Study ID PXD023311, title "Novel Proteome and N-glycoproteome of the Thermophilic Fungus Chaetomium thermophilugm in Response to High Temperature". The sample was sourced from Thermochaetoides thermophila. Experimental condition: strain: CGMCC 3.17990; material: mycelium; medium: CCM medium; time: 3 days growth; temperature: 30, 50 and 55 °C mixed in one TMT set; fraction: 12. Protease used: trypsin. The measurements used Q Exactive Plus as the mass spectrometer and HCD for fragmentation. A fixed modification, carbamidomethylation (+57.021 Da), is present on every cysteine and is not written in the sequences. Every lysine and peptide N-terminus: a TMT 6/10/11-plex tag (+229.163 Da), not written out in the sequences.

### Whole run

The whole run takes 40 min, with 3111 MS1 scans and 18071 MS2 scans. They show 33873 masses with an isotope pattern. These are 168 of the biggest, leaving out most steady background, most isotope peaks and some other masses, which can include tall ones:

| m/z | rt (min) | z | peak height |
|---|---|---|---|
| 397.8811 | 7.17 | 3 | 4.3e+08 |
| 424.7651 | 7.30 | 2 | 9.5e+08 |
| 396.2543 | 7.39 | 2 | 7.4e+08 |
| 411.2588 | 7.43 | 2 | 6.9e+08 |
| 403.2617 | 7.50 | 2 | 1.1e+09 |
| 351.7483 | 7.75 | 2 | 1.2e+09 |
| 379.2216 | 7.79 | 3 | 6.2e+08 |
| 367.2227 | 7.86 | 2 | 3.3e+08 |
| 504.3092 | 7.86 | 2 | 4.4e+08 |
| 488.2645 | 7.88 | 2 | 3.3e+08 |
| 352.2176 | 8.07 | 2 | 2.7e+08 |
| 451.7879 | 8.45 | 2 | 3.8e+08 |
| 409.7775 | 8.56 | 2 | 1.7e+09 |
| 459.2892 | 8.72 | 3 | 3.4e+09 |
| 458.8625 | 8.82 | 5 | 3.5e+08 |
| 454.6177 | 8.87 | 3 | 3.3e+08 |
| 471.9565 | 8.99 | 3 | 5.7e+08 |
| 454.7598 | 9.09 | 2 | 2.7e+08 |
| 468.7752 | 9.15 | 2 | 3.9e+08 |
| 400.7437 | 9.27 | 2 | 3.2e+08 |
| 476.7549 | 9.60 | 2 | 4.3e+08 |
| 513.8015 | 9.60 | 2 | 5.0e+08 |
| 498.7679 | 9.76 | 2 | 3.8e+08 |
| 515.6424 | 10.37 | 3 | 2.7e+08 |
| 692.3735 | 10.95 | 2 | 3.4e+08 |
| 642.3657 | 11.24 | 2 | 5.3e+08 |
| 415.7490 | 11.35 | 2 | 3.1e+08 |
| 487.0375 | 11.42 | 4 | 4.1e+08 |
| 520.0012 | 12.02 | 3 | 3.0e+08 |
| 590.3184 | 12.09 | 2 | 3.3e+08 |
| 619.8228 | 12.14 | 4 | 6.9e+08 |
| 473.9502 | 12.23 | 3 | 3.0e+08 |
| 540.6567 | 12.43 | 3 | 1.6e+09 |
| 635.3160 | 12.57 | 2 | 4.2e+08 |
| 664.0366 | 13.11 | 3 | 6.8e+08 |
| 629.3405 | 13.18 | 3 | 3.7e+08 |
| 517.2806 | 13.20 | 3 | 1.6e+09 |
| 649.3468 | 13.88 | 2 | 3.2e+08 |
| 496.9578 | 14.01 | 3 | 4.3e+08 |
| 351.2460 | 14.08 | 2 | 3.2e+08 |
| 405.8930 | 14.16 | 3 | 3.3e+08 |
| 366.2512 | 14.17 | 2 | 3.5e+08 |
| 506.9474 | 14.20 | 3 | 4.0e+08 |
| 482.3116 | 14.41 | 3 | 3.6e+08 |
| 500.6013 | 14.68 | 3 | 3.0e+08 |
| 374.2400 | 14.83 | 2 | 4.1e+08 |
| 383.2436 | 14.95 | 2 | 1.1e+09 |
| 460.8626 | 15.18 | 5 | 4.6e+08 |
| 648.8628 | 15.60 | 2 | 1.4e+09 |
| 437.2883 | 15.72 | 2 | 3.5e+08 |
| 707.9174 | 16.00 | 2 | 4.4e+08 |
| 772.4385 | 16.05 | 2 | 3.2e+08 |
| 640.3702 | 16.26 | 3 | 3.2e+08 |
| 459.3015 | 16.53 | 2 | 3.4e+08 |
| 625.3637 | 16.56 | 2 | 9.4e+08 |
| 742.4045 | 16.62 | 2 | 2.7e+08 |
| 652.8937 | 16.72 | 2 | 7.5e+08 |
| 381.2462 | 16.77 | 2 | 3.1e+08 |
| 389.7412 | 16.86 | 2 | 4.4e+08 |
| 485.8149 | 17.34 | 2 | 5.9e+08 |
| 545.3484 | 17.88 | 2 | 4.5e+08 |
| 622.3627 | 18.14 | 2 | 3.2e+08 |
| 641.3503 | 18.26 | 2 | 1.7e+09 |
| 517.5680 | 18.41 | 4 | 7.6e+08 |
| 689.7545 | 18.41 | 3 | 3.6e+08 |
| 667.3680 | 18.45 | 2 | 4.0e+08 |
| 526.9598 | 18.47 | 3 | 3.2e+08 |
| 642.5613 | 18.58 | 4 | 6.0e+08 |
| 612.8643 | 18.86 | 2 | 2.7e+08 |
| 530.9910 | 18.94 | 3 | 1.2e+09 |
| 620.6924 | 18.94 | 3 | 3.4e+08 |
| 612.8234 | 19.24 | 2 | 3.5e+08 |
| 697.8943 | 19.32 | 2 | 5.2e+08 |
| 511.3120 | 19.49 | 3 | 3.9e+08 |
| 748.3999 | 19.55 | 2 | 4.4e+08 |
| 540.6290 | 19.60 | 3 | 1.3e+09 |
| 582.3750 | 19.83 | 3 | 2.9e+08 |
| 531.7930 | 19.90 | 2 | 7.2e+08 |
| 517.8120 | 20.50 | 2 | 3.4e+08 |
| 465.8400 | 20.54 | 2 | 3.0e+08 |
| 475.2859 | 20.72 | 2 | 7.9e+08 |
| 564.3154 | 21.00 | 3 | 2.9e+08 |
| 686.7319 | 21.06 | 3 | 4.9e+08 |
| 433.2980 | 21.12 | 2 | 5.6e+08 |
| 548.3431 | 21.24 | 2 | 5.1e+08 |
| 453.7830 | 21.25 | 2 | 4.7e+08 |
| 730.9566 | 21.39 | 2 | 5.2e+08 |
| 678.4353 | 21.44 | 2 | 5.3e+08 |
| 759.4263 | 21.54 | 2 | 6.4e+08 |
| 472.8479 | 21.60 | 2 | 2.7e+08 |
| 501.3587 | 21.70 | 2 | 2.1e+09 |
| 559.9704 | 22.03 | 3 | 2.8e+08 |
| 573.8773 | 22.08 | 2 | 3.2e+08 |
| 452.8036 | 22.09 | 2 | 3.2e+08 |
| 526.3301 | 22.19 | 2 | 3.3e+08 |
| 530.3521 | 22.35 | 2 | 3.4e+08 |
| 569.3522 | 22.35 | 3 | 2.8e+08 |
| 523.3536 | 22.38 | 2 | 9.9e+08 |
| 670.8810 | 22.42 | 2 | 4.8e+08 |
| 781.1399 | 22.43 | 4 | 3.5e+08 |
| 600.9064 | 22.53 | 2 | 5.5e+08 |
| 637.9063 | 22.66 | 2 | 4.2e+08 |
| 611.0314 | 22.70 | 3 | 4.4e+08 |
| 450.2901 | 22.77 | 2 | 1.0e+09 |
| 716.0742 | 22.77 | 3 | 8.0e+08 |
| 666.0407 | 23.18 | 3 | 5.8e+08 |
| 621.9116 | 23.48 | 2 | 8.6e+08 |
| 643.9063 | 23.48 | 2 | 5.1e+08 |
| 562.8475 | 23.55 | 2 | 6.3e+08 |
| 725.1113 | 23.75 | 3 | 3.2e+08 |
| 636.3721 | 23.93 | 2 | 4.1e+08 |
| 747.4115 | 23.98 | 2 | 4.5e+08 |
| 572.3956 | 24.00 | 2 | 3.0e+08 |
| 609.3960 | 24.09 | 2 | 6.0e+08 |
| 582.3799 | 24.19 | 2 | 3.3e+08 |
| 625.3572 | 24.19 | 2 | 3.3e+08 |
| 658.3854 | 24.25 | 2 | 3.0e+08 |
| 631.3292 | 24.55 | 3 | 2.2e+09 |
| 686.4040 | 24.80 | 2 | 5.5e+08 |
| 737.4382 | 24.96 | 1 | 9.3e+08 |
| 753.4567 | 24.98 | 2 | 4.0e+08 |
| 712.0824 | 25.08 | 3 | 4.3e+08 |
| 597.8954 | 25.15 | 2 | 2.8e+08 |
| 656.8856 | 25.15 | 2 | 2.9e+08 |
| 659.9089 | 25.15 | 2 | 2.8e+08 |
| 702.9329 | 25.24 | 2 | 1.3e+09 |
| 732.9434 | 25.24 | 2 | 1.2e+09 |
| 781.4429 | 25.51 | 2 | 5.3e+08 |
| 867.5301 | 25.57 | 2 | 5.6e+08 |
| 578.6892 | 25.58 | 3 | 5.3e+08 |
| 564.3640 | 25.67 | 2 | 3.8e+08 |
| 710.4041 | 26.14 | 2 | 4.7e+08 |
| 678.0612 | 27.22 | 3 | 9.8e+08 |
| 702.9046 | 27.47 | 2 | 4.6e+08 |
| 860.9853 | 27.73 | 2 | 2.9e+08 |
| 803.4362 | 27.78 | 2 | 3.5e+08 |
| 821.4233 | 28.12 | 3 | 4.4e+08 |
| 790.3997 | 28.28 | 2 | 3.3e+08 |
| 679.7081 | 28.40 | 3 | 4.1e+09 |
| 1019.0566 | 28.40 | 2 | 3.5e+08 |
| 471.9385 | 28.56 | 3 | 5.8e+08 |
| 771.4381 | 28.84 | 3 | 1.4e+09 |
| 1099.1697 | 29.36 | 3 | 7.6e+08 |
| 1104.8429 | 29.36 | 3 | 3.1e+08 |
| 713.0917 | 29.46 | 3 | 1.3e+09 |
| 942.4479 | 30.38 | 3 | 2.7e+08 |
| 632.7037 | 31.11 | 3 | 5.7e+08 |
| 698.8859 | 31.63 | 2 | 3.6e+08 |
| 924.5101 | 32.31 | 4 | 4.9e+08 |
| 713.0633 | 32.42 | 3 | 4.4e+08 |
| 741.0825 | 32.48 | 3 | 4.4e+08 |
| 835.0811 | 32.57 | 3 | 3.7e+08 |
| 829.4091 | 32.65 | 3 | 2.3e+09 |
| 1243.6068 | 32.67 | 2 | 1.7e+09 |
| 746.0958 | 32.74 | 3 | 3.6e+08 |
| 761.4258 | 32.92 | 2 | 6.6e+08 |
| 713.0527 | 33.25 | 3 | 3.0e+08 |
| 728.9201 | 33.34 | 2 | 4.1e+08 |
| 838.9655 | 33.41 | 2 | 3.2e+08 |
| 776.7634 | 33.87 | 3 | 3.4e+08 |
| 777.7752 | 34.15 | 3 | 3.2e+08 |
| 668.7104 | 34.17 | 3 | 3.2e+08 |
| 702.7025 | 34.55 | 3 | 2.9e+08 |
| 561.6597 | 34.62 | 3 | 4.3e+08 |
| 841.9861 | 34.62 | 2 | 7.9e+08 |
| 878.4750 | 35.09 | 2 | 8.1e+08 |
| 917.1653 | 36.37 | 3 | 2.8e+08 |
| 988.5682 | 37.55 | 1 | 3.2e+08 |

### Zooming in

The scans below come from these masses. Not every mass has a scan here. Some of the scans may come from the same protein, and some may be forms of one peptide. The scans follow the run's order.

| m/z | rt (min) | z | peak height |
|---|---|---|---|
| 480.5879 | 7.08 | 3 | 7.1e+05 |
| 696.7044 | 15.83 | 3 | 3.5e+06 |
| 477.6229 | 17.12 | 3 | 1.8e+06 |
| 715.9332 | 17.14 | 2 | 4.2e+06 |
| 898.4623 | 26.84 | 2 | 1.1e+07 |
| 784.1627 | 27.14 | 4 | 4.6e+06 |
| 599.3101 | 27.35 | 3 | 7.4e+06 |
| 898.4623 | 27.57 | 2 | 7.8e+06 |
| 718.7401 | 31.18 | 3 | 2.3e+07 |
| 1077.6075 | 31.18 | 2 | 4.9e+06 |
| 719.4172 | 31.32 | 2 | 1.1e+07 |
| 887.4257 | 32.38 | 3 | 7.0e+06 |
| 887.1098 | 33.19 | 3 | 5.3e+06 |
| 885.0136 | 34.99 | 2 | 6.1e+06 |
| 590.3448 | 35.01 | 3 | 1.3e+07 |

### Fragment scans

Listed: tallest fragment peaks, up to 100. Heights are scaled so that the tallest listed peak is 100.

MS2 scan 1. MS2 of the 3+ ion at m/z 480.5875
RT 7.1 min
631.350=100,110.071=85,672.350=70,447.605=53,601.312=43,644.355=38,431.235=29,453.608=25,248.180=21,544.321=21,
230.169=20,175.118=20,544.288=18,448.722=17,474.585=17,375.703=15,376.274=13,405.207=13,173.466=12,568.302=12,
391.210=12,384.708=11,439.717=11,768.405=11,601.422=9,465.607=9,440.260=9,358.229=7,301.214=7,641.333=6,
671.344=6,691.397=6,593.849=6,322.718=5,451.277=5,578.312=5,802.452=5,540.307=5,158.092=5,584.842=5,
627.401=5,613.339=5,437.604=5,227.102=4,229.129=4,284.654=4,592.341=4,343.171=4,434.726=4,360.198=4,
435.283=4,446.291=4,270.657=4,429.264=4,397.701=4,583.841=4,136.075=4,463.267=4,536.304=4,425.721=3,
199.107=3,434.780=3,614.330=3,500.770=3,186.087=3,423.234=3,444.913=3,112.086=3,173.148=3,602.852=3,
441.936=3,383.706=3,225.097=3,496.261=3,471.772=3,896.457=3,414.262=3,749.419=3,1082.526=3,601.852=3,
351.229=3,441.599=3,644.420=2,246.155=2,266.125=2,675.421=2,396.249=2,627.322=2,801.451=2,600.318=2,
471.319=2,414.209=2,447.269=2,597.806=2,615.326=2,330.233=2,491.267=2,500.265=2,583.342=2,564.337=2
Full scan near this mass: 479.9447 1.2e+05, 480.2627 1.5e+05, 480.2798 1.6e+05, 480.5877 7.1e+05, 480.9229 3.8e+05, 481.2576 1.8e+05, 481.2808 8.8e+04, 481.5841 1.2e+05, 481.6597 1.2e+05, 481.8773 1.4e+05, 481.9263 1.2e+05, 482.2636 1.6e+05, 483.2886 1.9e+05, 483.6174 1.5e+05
Fragment assignments:
631.350	y6
110.071	H immonium
672.350	b5
601.312	b4
644.355	a5
431.235	y4
544.321	y5
230.169	cleaved tag
175.118	y1
544.288	b3
448.722	b7²⁺
474.585	precursor-H2O³⁺
375.703	y7-H2O²⁺
405.207	b6²⁺
384.708	y7²⁺
439.717	b7-H2O²⁺
768.405	y7
358.229	b1
158.092	y1-NH3
613.339	y6-H2O
229.129	y2-NH3
343.171	y3-NH3
360.198	y3
429.264	b2
614.330	y6-NH3
186.087	int AN
112.086	R-NH3 immonium
225.097	int HS
496.261	b8-H2O²⁺
1082.526	y11
246.155	y2
266.125	int GAH
414.209	y4-NH3
597.806	b10²⁺
330.233	a1
Rank 1: QAN[Deamidated]GAHSIANAR (0.99)
From: U three protein 7 (CTHT_0002210, G0RZ99, Chaetomium thermophilum)

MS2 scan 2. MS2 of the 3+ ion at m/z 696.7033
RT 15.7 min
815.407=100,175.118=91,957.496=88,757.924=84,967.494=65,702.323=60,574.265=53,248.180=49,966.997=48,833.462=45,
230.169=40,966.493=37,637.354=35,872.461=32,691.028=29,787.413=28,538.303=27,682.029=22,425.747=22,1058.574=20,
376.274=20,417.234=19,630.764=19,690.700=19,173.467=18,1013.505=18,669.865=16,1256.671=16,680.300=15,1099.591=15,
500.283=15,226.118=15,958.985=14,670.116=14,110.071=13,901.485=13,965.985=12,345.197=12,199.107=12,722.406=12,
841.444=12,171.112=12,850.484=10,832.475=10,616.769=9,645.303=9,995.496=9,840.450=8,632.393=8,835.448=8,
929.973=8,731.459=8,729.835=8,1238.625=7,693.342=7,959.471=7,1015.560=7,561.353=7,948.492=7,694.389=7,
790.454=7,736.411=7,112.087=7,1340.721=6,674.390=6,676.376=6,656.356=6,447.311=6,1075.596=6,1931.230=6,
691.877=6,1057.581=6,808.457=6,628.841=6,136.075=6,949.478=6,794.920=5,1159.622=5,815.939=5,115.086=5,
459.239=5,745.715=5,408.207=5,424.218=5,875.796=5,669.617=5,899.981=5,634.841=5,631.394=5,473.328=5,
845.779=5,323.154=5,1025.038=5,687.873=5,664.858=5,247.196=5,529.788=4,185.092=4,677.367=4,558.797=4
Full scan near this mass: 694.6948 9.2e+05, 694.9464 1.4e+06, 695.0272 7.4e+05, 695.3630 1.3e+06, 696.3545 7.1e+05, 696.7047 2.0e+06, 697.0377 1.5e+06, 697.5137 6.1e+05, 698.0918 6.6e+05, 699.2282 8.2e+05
Fragment assignments:
815.407	b6
175.118	y1
957.496	b16²⁺
757.924	y14²⁺
702.323	b5
574.265	b3
833.462	y7-NH3
230.169	cleaved tag
637.354	y11²⁺
872.461	y16²⁺
691.028	precursor-NH3³⁺
787.413	a6
538.303	y9²⁺
425.747	y7²⁺
1058.574	y9-NH3
417.234	y7-NH3²⁺
690.700	precursor-H2O³⁺
1013.505	b8
1256.671	y11-NH3
500.283	y4
226.118	int PQ
345.197	b1
199.107	int PT
722.406	y13²⁺
171.112	int GL
850.484	y7
832.475	y7-H2O
645.303	b4
995.496	b8-H2O
1238.625	b10
561.353	int PPRPI
948.492	b16-H2O²⁺
736.411	y6-NH3
112.087	R-NH3 immonium
676.376	int PPRPID
1075.596	y9
1057.581	y9-H2O
628.841	y11-NH3²⁺
794.920	b13²⁺
1159.622	y10-NH3
459.239	b2
424.218	int PTPQ
899.981	b15²⁺
529.788	y9-NH3²⁺
Rank 1: DNDAGLPTPQPPRPIDR (0.99)
From: PH-response regulator protein palI/RIM9 (CTHT_0012140, G0S129, Chaetomium thermophilum)

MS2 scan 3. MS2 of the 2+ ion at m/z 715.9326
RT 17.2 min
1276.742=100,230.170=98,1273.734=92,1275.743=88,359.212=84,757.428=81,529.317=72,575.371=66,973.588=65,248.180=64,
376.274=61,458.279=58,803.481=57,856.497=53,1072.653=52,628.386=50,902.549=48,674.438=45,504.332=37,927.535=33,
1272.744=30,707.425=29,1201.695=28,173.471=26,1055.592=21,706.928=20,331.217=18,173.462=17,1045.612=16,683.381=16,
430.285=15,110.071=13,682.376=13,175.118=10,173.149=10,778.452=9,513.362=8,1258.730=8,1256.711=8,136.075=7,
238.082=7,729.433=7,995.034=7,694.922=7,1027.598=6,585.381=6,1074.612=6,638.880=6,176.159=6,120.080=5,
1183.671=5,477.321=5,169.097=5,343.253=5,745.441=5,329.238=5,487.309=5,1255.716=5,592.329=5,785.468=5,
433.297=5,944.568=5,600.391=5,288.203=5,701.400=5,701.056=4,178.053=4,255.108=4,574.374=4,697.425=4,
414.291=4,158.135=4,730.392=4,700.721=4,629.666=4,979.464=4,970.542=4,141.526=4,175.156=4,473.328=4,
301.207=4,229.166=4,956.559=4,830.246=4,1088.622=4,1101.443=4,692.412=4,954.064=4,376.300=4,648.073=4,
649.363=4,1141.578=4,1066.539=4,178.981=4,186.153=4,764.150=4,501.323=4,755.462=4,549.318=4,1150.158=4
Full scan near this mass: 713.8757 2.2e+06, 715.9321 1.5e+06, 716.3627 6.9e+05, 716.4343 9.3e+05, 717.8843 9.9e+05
Fragment assignments:
230.170	cleaved tag
359.212	b1
757.428	b5
529.317	b3
575.371	y3
973.588	y7
376.274	y1
458.279	b2
803.481	y5
856.497	b6
1072.653	y8
628.386	b4
902.549	y6
674.438	y4
504.332	y2
927.535	b7
707.425	precursor-NH3²⁺
1055.592	b8
706.928	precursor-H2O²⁺
331.217	a1
430.285	a2
729.433	a5
1027.598	a8
487.309	y2-NH3
785.468	y5-H2O
600.391	a4
956.559	y7-NH3
501.323	a3
Rank 1: EVAVEVAQK (0.99)
From: U three protein 7 (CTHT_0002210, G0RZ99, Chaetomium thermophilum)

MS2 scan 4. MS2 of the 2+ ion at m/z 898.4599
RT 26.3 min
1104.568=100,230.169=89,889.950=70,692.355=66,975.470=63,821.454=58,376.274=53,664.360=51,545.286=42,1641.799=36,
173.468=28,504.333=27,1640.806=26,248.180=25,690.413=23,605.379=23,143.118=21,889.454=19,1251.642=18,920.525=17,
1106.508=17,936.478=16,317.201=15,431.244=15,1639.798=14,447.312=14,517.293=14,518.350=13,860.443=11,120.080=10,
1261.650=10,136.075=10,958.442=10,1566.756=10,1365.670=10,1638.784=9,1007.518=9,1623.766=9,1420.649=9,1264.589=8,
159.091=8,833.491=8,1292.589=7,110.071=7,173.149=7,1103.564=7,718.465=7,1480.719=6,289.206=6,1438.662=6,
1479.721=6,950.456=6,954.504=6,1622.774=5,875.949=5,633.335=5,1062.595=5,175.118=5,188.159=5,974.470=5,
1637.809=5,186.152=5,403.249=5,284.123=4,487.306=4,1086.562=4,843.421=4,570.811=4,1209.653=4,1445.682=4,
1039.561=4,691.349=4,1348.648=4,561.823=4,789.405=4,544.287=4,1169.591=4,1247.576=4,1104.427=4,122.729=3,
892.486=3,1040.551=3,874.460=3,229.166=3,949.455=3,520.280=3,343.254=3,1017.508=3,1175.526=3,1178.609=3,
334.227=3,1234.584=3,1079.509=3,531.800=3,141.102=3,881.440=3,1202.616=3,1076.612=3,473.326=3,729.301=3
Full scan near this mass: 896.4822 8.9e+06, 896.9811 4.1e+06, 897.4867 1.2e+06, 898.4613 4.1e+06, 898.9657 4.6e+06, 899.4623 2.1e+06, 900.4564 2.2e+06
Fragment assignments:
1104.568	y7
230.169	cleaved tag
889.950	precursor-NH3²⁺
692.355	b4
975.470	b7
821.454	y4
376.274	y1
664.360	a4
545.286	b3
504.333	y2
690.413	y3
889.454	precursor-H2O²⁺
1251.642	y8
1106.508	b8
936.478	y5
317.201	b1
431.244	b2
517.293	a3
860.443	b6
120.080	F immonium
958.442	b7-NH3
1365.670	y9
1007.518	y6
1420.649	b10
1264.589	a9
159.091	W immonium
1292.589	b9
1480.719	y10 isotope
289.206	a1
1479.721	y10
403.249	a2
284.123	int PAD
487.306	y2-NH3
1086.562	y7-H2O
843.421	b6-NH3
1348.648	y9-NH3
789.405	b5
729.301	int PADMWQ
Rank 1: SNNFPADMWQK (0.99)
From: Isovaleryl-CoA dehydrogenase-like protein (CTHT_0013310, G0S1E5, Chaetomium thermophilum)

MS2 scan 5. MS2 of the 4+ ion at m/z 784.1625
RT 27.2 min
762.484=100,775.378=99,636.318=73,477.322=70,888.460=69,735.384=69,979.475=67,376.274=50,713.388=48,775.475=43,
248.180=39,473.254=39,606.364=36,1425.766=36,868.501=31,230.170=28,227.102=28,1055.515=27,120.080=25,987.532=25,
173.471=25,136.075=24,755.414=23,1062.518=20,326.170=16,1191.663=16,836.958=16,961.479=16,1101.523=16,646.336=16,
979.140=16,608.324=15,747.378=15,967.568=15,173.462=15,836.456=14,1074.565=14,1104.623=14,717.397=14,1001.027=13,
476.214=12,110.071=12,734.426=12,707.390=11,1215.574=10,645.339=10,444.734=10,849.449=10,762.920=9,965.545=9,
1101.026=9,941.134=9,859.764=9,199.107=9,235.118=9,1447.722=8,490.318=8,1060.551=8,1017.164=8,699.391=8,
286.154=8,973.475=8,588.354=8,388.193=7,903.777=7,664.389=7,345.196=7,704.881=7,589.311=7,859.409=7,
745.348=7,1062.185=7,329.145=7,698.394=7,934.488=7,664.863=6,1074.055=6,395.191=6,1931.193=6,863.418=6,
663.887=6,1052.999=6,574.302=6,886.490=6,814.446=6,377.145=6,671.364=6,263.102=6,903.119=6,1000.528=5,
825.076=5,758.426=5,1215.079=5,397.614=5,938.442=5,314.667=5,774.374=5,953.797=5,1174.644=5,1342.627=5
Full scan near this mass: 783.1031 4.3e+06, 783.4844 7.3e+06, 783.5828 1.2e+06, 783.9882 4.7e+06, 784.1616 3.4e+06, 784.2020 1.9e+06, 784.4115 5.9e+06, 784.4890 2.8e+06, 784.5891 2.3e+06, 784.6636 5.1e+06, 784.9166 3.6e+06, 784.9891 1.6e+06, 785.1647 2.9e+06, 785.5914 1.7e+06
Fragment assignments:
775.378	b6
888.460	b7
713.388	y14²⁺
1425.766	y14
868.501	y9
230.170	cleaved tag
120.080	F immonium
987.532	b8
755.414	y8
1191.663	y12
836.958	y16²⁺ isotope
646.336	b5
747.378	a6
967.568	y10
836.456	y16²⁺
1074.565	y20²⁺ isotope
1104.623	y11
476.214	int VFDN
110.071	H immonium
762.920	y15²⁺
704.881	y14-NH3²⁺
589.311	b4
329.145	int DNV
698.394	y7
934.488	y18-NH3²⁺
664.863	y13²⁺
1074.055	y20²⁺
377.145	int FDN
671.364	int PHSHVL
1000.528	y19²⁺
1174.644	y12-NH3
Rank 1: GSNTGELVFDNVFVPHSHVLGPVNGGVR (0.99)
From: Isovaleryl-CoA dehydrogenase-like protein (CTHT_0013310, G0S1E5, Chaetomium thermophilum)

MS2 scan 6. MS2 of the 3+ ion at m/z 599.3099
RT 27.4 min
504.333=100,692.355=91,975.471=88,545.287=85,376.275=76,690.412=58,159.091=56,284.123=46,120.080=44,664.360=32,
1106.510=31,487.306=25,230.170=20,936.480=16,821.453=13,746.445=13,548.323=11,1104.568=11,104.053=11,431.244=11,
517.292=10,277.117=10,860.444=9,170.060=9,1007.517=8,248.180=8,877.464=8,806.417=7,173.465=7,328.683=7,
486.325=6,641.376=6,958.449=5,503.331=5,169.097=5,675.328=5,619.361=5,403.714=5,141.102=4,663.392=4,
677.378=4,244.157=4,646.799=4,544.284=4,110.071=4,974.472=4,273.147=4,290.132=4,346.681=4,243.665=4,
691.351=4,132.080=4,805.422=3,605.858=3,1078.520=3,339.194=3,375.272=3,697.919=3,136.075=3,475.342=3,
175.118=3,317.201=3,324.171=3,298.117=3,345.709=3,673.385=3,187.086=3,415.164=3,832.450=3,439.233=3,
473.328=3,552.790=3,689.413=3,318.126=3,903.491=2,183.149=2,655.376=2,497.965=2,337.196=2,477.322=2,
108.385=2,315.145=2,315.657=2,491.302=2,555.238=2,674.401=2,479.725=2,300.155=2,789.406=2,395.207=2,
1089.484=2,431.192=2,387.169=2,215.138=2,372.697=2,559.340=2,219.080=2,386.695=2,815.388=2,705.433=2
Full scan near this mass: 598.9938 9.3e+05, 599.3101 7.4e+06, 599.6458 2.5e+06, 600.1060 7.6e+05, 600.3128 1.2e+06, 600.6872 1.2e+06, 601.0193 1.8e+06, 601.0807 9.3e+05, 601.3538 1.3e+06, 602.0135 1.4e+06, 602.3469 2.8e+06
The same neutral mass as scan 4, at another charge. Recurring here: that scan's b8, y1, y2, y3, y4, y5, y6 and y7.
Fragment assignments:
504.333	y2
692.355	b4
975.471	b7
545.287	b3
376.275	y1
690.412	y3
159.091	W immonium
284.123	int PAD
120.080	F immonium
664.360	a4
1106.510	b8
487.306	y2-NH3
230.170	cleaved tag
936.480	y5
821.453	y4
1104.568	y7
104.053	M immonium
431.244	b2
517.292	a3
860.444	b6
1007.517	y6
486.325	y2-H2O
958.449	b7-NH3
169.097	int PA
675.328	b4-NH3
141.102	int PA-CO
244.157	y2-NH3²⁺
290.132	int MW-CO
1078.520	a8
317.201	b1
345.709	y3²⁺
673.385	y3-NH3
415.164	int PADM
832.450	a6
552.790	y7²⁺
318.126	int MW
337.196	y3-NH3²⁺
315.145	int WQ
789.406	b5
1089.484	b8-NH3
431.192	int FPAD
Rank 1: SNNFPADMWQK (0.99)
From: Isovaleryl-CoA dehydrogenase-like protein (CTHT_0013310, G0S1E5, Chaetomium thermophilum)

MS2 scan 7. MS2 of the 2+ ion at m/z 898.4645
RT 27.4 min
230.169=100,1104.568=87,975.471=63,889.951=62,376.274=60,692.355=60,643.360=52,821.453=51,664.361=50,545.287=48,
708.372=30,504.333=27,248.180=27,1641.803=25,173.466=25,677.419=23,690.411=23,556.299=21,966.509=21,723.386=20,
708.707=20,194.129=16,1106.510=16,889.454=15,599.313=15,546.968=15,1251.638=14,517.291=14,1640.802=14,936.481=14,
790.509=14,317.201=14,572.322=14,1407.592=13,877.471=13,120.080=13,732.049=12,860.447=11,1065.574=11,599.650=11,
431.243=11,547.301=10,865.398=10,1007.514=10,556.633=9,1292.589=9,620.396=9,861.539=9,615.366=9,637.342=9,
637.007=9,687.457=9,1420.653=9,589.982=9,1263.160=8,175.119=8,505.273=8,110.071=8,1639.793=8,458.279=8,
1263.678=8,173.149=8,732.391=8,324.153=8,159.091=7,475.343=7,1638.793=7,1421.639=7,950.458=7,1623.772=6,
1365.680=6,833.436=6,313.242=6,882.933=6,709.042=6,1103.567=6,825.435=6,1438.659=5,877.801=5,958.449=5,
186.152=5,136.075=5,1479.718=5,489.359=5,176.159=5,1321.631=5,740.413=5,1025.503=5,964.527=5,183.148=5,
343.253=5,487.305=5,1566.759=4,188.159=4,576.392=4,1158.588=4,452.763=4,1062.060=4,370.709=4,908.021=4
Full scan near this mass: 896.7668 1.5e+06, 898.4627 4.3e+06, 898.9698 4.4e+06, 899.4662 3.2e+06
Same neutral mass as scan 6, at another charge and at about the same time. Recurring here: that scan's b8, y1, y2, y3, y4, y5, y6 and y7.
Fragment assignments:
230.169	cleaved tag
1104.568	y7
975.471	b7
889.951	precursor-NH3²⁺
376.274	y1
692.355	b4
821.453	y4
664.361	a4
545.287	b3
504.333	y2
690.411	y3
1106.510	b8
889.454	precursor-H2O²⁺
1251.638	y8
517.291	a3
936.481	y5
317.201	b1
120.080	F immonium
860.447	b6
431.243	b2
1007.514	y6
1292.589	b9
1420.653	b10
159.091	W immonium
1365.680	y9
958.449	b7-NH3
1479.718	y10
487.305	y2-NH3
Rank 1: SNNFPADMWQK (0.99)
From: Isovaleryl-CoA dehydrogenase-like protein (CTHT_0013310, G0S1E5, Chaetomium thermophilum)

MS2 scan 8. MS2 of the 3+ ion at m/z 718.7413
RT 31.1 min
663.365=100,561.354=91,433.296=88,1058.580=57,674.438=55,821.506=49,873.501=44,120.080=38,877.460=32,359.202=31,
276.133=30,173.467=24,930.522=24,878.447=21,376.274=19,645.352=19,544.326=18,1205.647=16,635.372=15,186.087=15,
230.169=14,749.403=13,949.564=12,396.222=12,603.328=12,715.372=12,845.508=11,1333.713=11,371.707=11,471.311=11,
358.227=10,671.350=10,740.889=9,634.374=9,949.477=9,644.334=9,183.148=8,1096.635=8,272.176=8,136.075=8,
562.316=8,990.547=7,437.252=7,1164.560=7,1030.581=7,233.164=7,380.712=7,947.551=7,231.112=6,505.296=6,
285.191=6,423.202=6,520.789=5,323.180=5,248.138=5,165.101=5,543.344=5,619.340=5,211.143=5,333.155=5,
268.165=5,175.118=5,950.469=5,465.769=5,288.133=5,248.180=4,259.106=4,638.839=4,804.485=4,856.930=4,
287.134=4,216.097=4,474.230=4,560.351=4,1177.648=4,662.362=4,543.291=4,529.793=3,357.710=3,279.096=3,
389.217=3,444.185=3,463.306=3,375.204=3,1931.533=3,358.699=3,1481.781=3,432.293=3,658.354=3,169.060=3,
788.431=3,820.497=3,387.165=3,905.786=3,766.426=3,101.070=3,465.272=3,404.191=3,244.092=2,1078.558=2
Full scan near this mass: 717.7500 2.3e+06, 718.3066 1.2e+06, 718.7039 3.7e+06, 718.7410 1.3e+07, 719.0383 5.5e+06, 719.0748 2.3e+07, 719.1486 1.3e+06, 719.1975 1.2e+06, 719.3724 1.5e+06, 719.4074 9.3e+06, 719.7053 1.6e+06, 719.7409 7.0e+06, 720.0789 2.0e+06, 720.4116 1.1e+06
Fragment assignments:
663.365	b4
561.354	y3
433.296	y2
1058.580	b8
674.438	y4
821.506	y5
873.501	b6
120.080	F immonium
276.133	int QF
930.522	b7
376.274	y1
645.352	b4-H2O
544.326	y3-NH3
1205.647	b9
635.372	a4
186.087	int GQ
230.169	cleaved tag
949.564	y6
396.222	int PIGQ
845.508	a6
1333.713	b10
358.227	b1
671.350	int PIGQFQ
183.148	int PI-CO
1096.635	y7
562.316	b3
1030.581	a8
505.296	b2
423.202	int FQF
248.138	int QF-CO
543.344	y3-H2O
211.143	int PI
333.155	int GQF
268.165	int PIG
804.485	y5-NH3
1177.648	a9
543.291	int PIGQF
389.217	int QFI
788.431	y12-NH3²⁺
101.070	Q immonium
404.191	int QFQ
Rank 1: QFGTPIGQFQFIQGK (0.99)
From: Isovaleryl-CoA dehydrogenase-like protein (CTHT_0013310, G0S1E5, Chaetomium thermophilum)
Probable co-eluting peptide: AGLYDQISQAYAAVDPSR (3+, m/z 718.70): y1 175.118, y3 359.202, b3 471.311, y4 474.230, b4 634.374, y6 644.334, y7 715.372, b5 749.403, b6 877.460, y9 949.477, b7 990.547, y11 1164.560

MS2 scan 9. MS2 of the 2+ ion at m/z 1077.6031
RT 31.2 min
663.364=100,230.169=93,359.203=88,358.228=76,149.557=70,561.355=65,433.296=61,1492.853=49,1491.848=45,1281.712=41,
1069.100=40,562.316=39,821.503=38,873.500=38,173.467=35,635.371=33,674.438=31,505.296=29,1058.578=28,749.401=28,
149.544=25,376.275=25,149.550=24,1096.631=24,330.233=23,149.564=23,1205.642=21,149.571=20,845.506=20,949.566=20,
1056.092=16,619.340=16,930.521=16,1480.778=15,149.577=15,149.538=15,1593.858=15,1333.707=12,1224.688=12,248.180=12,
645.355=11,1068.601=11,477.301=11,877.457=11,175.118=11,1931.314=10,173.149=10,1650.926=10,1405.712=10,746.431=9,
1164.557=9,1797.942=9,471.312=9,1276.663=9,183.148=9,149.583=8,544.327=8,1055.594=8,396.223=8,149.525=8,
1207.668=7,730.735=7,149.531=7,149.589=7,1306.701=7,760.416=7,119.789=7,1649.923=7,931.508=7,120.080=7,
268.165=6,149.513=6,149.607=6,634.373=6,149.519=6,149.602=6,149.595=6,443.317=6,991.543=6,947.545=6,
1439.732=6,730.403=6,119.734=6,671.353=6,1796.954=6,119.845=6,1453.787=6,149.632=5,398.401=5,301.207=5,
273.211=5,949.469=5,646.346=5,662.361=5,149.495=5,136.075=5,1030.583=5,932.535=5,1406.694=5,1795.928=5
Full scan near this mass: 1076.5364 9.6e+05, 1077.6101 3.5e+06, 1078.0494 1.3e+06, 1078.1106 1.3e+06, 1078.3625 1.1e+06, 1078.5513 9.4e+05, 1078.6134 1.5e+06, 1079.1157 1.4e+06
Same neutral mass as scan 8, in a different charge state and at about the same time. Shared peaks include that scan's b10, y1, y2, y3, y4, y5, y6 and y7.
Fragment assignments:
663.364	b4
230.169	cleaved tag
358.228	b1
561.355	y3
433.296	y2
1492.853	y11 isotope
1491.848	y11
1281.712	y9
1069.100	precursor-NH3²⁺
562.316	b3
821.503	y5
873.500	b6
635.371	a4
674.438	y4
505.296	b2
1058.578	b8
376.275	y1
1096.631	y7
330.233	a1
1205.642	b9
845.506	a6
949.566	y6
930.521	b7
1480.778	b11
1593.858	b12
1333.707	b10
1224.688	y8
645.355	b4-H2O
1068.601	precursor-H2O²⁺
477.301	a2
1650.926	y13 isotope
746.431	y11²⁺
544.327	y3-NH3
396.223	int PIGQ
1207.668	y8-NH3
760.416	b5
1649.923	y13
120.080	F immonium
268.165	int PIG
671.353	int PIGQFQ
1030.583	a8
932.535	y6-NH3
Rank 1: QFGTPIGQFQFIQGK (0.99)
From: Isovaleryl-CoA dehydrogenase-like protein (CTHT_0013310, G0S1E5, Chaetomium thermophilum)
Probable co-eluting peptide: AGLYDQISQAYAAVDPSR (2+, m/z 1077.55): y1 175.118, y3 359.203, b3 471.312, b4 634.373, b5 749.401, b6 877.457, y9 949.469, y11 1164.557, b10 1276.663, y13 1405.712, b11 1439.732

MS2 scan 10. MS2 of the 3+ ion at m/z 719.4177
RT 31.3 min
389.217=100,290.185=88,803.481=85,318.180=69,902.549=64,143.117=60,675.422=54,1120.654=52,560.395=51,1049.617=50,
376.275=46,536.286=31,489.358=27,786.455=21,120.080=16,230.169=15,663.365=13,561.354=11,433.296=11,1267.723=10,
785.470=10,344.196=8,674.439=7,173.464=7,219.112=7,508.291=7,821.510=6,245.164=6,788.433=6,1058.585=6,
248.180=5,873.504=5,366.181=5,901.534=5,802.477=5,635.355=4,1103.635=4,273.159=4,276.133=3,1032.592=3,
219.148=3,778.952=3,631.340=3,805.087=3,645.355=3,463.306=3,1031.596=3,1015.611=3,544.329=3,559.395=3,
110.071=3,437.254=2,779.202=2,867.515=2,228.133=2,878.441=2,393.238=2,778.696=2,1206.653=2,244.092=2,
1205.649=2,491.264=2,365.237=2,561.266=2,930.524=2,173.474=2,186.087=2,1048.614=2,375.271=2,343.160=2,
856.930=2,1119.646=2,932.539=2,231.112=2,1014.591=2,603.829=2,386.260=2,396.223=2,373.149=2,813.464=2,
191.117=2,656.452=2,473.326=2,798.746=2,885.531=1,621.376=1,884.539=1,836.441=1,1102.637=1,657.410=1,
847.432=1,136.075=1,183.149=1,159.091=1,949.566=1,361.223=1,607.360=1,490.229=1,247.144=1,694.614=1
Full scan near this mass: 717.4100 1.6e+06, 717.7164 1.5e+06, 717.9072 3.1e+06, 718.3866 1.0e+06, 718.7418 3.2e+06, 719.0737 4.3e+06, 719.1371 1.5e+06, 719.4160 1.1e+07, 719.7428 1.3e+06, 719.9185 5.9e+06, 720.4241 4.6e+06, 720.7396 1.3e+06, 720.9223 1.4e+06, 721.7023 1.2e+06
Fragment assignments:
376.275	y1
120.080	F immonium
230.169	cleaved tag
663.365	b4
561.354	y3
433.296	y2
674.439	y4
821.510	y5
788.433	y12-NH3²⁺
1058.585	b8
873.504	b6
645.355	b4-H2O
544.329	y3-NH3
1206.653	b9 isotope
1205.649	b9
930.524	b7
932.539	y6-NH3
657.410	y4-NH3
949.566	y6
Rank 1: QFGTPIGQFQFIQGK via the M+2 peak (0.90)
From: Isovaleryl-CoA dehydrogenase-like protein (CTHT_0013310, G0S1E5, Chaetomium thermophilum)

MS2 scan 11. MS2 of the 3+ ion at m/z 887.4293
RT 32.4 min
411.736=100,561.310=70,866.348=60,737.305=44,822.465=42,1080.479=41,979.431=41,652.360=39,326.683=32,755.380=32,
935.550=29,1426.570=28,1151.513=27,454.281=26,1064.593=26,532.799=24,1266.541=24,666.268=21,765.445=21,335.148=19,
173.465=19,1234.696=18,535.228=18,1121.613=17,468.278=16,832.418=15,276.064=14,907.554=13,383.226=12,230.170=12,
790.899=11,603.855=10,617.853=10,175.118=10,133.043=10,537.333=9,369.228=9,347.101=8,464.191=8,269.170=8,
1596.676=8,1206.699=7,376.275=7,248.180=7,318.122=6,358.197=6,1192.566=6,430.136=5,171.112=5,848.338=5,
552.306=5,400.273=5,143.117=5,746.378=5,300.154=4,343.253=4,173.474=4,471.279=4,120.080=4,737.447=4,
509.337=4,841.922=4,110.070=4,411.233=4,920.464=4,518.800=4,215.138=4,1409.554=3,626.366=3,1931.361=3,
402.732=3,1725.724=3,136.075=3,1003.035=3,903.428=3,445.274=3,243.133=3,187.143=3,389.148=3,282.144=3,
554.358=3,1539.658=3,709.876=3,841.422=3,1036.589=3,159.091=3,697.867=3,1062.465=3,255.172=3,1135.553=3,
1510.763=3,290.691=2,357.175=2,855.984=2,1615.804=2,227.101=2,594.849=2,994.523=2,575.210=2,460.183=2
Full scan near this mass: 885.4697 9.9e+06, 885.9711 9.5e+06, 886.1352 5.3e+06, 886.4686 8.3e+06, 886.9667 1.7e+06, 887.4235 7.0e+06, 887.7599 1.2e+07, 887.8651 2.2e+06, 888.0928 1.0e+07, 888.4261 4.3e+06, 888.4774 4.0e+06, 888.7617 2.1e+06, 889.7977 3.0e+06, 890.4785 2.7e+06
Fragment assignments:
411.736	b6²⁺
561.310	b9²⁺
866.348	y7
737.305	y6
822.465	b6
1080.479	y9
979.431	y8
652.360	b4
326.683	b4²⁺
755.380	b12²⁺
935.550	b7
1426.570	y12
1151.513	y10
1064.593	b8
532.799	b8²⁺
1266.541	y11
666.268	y5
765.445	b5
335.148	y2
1234.696	b10
535.228	y4
1121.613	b9
468.278	b7²⁺
832.418	b14-H2O²⁺
276.064	int CD
907.554	a7
383.226	b5²⁺
230.170	cleaved tag
790.899	b13²⁺
617.853	b10²⁺
175.118	y1
133.043	C(cam) immonium
537.333	b3
347.101	int CDA
464.191	y3
269.170	b3²⁺
1596.676	y14
1206.699	a10
318.122	y2-NH3
171.112	int LG
848.338	y7-H2O
552.306	b9-H2O²⁺
400.273	b2
143.117	int LG-CO
746.378	b12-H2O²⁺
300.154	int GIE
343.253	b1
737.447	a5
509.337	a3
841.922	b14²⁺ isotope
110.070	H immonium
215.138	int TL
1409.554	y12-NH3
402.732	b6-H2O²⁺
1725.724	y15
243.133	int IE
187.143	int TL-CO
389.148	int LCD
282.144	int GIE-H2O
1539.658	y13
841.422	b14²⁺
1036.589	a8
697.867	b11²⁺
1062.465	y19²⁺
357.175	int GIEG
460.183	int EGLC
Rank 1: LGHDLGIEGLCDATLEAMAECR (0.99)
From: Bromo domain-containing protein (CTHT_0038800, G0S8N9, Chaetomium thermophilum)

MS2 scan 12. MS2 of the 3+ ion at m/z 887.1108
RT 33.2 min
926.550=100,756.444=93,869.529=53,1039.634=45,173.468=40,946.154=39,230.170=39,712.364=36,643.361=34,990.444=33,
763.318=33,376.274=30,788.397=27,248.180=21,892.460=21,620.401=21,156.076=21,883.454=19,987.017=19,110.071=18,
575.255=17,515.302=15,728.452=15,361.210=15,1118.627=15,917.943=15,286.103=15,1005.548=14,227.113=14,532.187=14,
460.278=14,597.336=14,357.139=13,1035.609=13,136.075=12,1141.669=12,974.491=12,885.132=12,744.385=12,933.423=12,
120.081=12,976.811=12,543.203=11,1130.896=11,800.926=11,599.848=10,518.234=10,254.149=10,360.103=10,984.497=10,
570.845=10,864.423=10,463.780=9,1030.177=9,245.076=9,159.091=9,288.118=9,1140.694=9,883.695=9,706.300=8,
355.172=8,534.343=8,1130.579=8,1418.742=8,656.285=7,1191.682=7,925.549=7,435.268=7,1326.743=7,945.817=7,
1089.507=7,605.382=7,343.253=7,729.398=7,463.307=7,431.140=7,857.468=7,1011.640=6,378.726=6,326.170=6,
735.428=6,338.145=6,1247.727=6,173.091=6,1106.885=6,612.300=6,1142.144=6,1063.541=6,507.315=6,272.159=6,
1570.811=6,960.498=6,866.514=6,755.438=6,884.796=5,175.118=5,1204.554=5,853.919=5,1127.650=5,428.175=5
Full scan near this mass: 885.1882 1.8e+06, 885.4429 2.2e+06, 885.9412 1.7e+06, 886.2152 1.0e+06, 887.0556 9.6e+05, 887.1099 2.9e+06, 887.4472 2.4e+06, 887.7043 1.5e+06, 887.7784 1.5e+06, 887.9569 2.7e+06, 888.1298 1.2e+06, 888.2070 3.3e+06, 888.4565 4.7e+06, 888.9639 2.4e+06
Fragment assignments:
926.550	b8
756.444	b6
869.529	b7
1039.634	b9
230.170	cleaved tag
643.361	b5
990.444	y10
763.318	y7
156.076	y1
110.071	H immonium
575.255	y5
515.302	b3
728.452	a6
227.113	y2
136.075	Y immonium
933.423	y9
518.234	y4
254.149	int GIT-H2O
360.103	int DED
288.118	int TAD
706.300	y6
355.172	y3
1326.743	b12
1089.507	y11
343.253	b1
431.140	int ADED
1011.640	a9
338.145	y3-NH3
272.159	int GIT
1570.811	b14
Rank 1: LGDAGLLGITADEDVGGLGMGYQAH (0.99)
From: Isovaleryl-CoA dehydrogenase-like protein (CTHT_0013310, G0S1E5, Chaetomium thermophilum)

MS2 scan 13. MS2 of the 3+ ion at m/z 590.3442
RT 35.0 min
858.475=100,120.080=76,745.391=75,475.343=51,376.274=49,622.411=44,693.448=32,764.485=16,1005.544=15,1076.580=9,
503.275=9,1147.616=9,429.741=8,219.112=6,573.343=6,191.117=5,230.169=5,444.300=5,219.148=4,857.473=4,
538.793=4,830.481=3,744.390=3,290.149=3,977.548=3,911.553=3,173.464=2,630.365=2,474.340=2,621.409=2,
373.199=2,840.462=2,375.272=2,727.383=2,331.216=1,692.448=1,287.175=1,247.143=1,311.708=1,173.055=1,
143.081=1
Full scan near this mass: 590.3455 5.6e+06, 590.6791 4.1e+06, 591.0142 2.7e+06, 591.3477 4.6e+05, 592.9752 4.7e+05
Fragment assignments:
858.475	b6
120.080	F immonium
745.391	b5
475.343	y2
376.274	y1
622.411	y3
693.448	y4
764.485	y5
1005.544	b7
1076.580	b8
1147.616	b9
219.112	int FA
573.343	b3
191.117	int FA-CO
230.169	cleaved tag
444.300	b2
219.148	int FV-CO
830.481	a6
290.149	int FAA
977.548	a7
911.553	y6
630.365	b4
840.462	b6-H2O
727.383	b5-H2O
331.216	b1
247.143	int FV
311.708	y3²⁺
173.055	int GD
143.081	int AA
Rank 1: TIEGDLFAAFVK (0.99)
From: tRNA pseudouridine synthase 1 (CTHT_0021520, G0S3J9, Chaetomium thermophilum)

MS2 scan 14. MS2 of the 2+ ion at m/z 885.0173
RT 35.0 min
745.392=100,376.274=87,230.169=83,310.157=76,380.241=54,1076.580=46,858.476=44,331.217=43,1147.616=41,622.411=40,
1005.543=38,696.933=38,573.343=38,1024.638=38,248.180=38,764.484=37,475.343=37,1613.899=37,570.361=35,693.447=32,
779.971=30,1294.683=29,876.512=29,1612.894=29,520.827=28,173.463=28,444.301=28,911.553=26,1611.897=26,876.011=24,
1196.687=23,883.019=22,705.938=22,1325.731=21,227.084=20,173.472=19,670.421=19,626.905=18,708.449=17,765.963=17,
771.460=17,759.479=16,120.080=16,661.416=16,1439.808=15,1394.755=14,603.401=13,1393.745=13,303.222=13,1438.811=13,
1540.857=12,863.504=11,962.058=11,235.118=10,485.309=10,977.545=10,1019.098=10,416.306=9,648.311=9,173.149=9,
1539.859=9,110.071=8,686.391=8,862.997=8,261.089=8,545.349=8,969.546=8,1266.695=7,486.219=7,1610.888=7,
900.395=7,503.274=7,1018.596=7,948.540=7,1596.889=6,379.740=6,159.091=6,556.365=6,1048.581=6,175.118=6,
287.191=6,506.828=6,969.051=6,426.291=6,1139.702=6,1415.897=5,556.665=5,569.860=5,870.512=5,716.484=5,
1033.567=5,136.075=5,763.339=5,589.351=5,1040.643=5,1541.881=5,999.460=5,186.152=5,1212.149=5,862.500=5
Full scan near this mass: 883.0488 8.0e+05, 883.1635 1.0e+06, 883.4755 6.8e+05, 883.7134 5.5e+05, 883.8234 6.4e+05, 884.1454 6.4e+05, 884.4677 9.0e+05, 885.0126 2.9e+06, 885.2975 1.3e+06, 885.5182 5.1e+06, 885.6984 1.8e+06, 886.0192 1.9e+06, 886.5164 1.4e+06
The same neutral mass as scan 13, at another charge and at about the same time. Shared peaks include that scan's b8, b9, y1, y2, y3, y4, y5 and y6.
Fragment assignments:
745.392	b5
376.274	y1
230.169	cleaved tag
1076.580	b8
858.476	b6
331.217	b1
1147.616	b9
622.411	y3
1005.543	b7
573.343	b3
1024.638	y7
764.484	y5
475.343	y2
693.447	y4
1294.683	b10
876.512	precursor-H2O²⁺ isotope
444.301	b2
911.553	y6
876.011	precursor-H2O²⁺
1196.687	y9
1325.731	y10
120.080	F immonium
1439.808	y11 isotope
1394.755	b11 isotope
1393.745	b11
303.222	a1
1438.811	y11
977.545	a7
416.306	a2
545.349	a3
1266.695	a10
1048.581	a8
426.291	b2-H2O
Rank 1: TIEGDLFAAFVK (0.99)
From: tRNA pseudouridine synthase 1 (CTHT_0021520, G0S3J9, Chaetomium thermophilum)

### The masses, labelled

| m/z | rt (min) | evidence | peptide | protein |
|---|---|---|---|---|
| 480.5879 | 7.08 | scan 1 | QAN[Deamidated]GAHSIANAR | U three protein 7 (G0RZ99) |
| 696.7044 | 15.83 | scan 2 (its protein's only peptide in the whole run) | DNDAGLPTPQPPRPIDR | PH-response regulator protein palI/RIM9 (G0S129) (rests on one peptide) |
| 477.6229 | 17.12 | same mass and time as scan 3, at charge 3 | EVAVEVAQK | U three protein 7 (G0RZ99) |
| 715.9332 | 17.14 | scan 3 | EVAVEVAQK | U three protein 7 (G0RZ99) |
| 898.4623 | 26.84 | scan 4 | SNNFPADMWQK | Isovaleryl-CoA dehydrogenase-like protein (G0S1E5) |
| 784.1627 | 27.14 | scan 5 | GSNTGELVFDNVFVPHSHVLGPVNGGVR | Isovaleryl-CoA dehydrogenase-like protein (G0S1E5) |
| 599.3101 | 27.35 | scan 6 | SNNFPADMWQK | Isovaleryl-CoA dehydrogenase-like protein (G0S1E5) |
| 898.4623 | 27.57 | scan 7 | SNNFPADMWQK | Isovaleryl-CoA dehydrogenase-like protein (G0S1E5) |
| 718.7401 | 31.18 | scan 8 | QFGTPIGQFQFIQGK | Isovaleryl-CoA dehydrogenase-like protein (G0S1E5) |
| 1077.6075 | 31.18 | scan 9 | QFGTPIGQFQFIQGK | Isovaleryl-CoA dehydrogenase-like protein (G0S1E5) |
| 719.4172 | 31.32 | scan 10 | QFGTPIGQFQFIQGK via the M+2 peak | Isovaleryl-CoA dehydrogenase-like protein (G0S1E5) |
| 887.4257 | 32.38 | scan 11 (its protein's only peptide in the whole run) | LGHDLGIEGLCDATLEAMAECR | Bromo domain-containing protein (G0S8N9) (rests on one peptide) |
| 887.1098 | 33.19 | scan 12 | LGDAGLLGITADEDVGGLGMGYQAH | Isovaleryl-CoA dehydrogenase-like protein (G0S1E5) |
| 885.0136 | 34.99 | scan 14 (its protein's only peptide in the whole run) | TIEGDLFAAFVK | tRNA pseudouridine synthase 1 (G0S3J9) (rests on one peptide) |
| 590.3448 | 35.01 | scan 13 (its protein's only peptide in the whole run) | TIEGDLFAAFVK | tRNA pseudouridine synthase 1 (G0S3J9) (rests on one peptide) |

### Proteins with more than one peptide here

- Scans 1 and 3: 2 peptides of U three protein 7 (CTHT_0002210, G0RZ99, Chaetomium thermophilum). These scans cover residues 19-30 and 120-128 of its 558 residues.
- Scans 4, 5, 6, 7, 8, 9, 10 and 12: 4 peptides of Isovaleryl-CoA dehydrogenase-like protein (CTHT_0013310, G0S1E5, Chaetomium thermophilum). These scans cover residues 83-118, 258-285 and 322-336 of its 439 residues.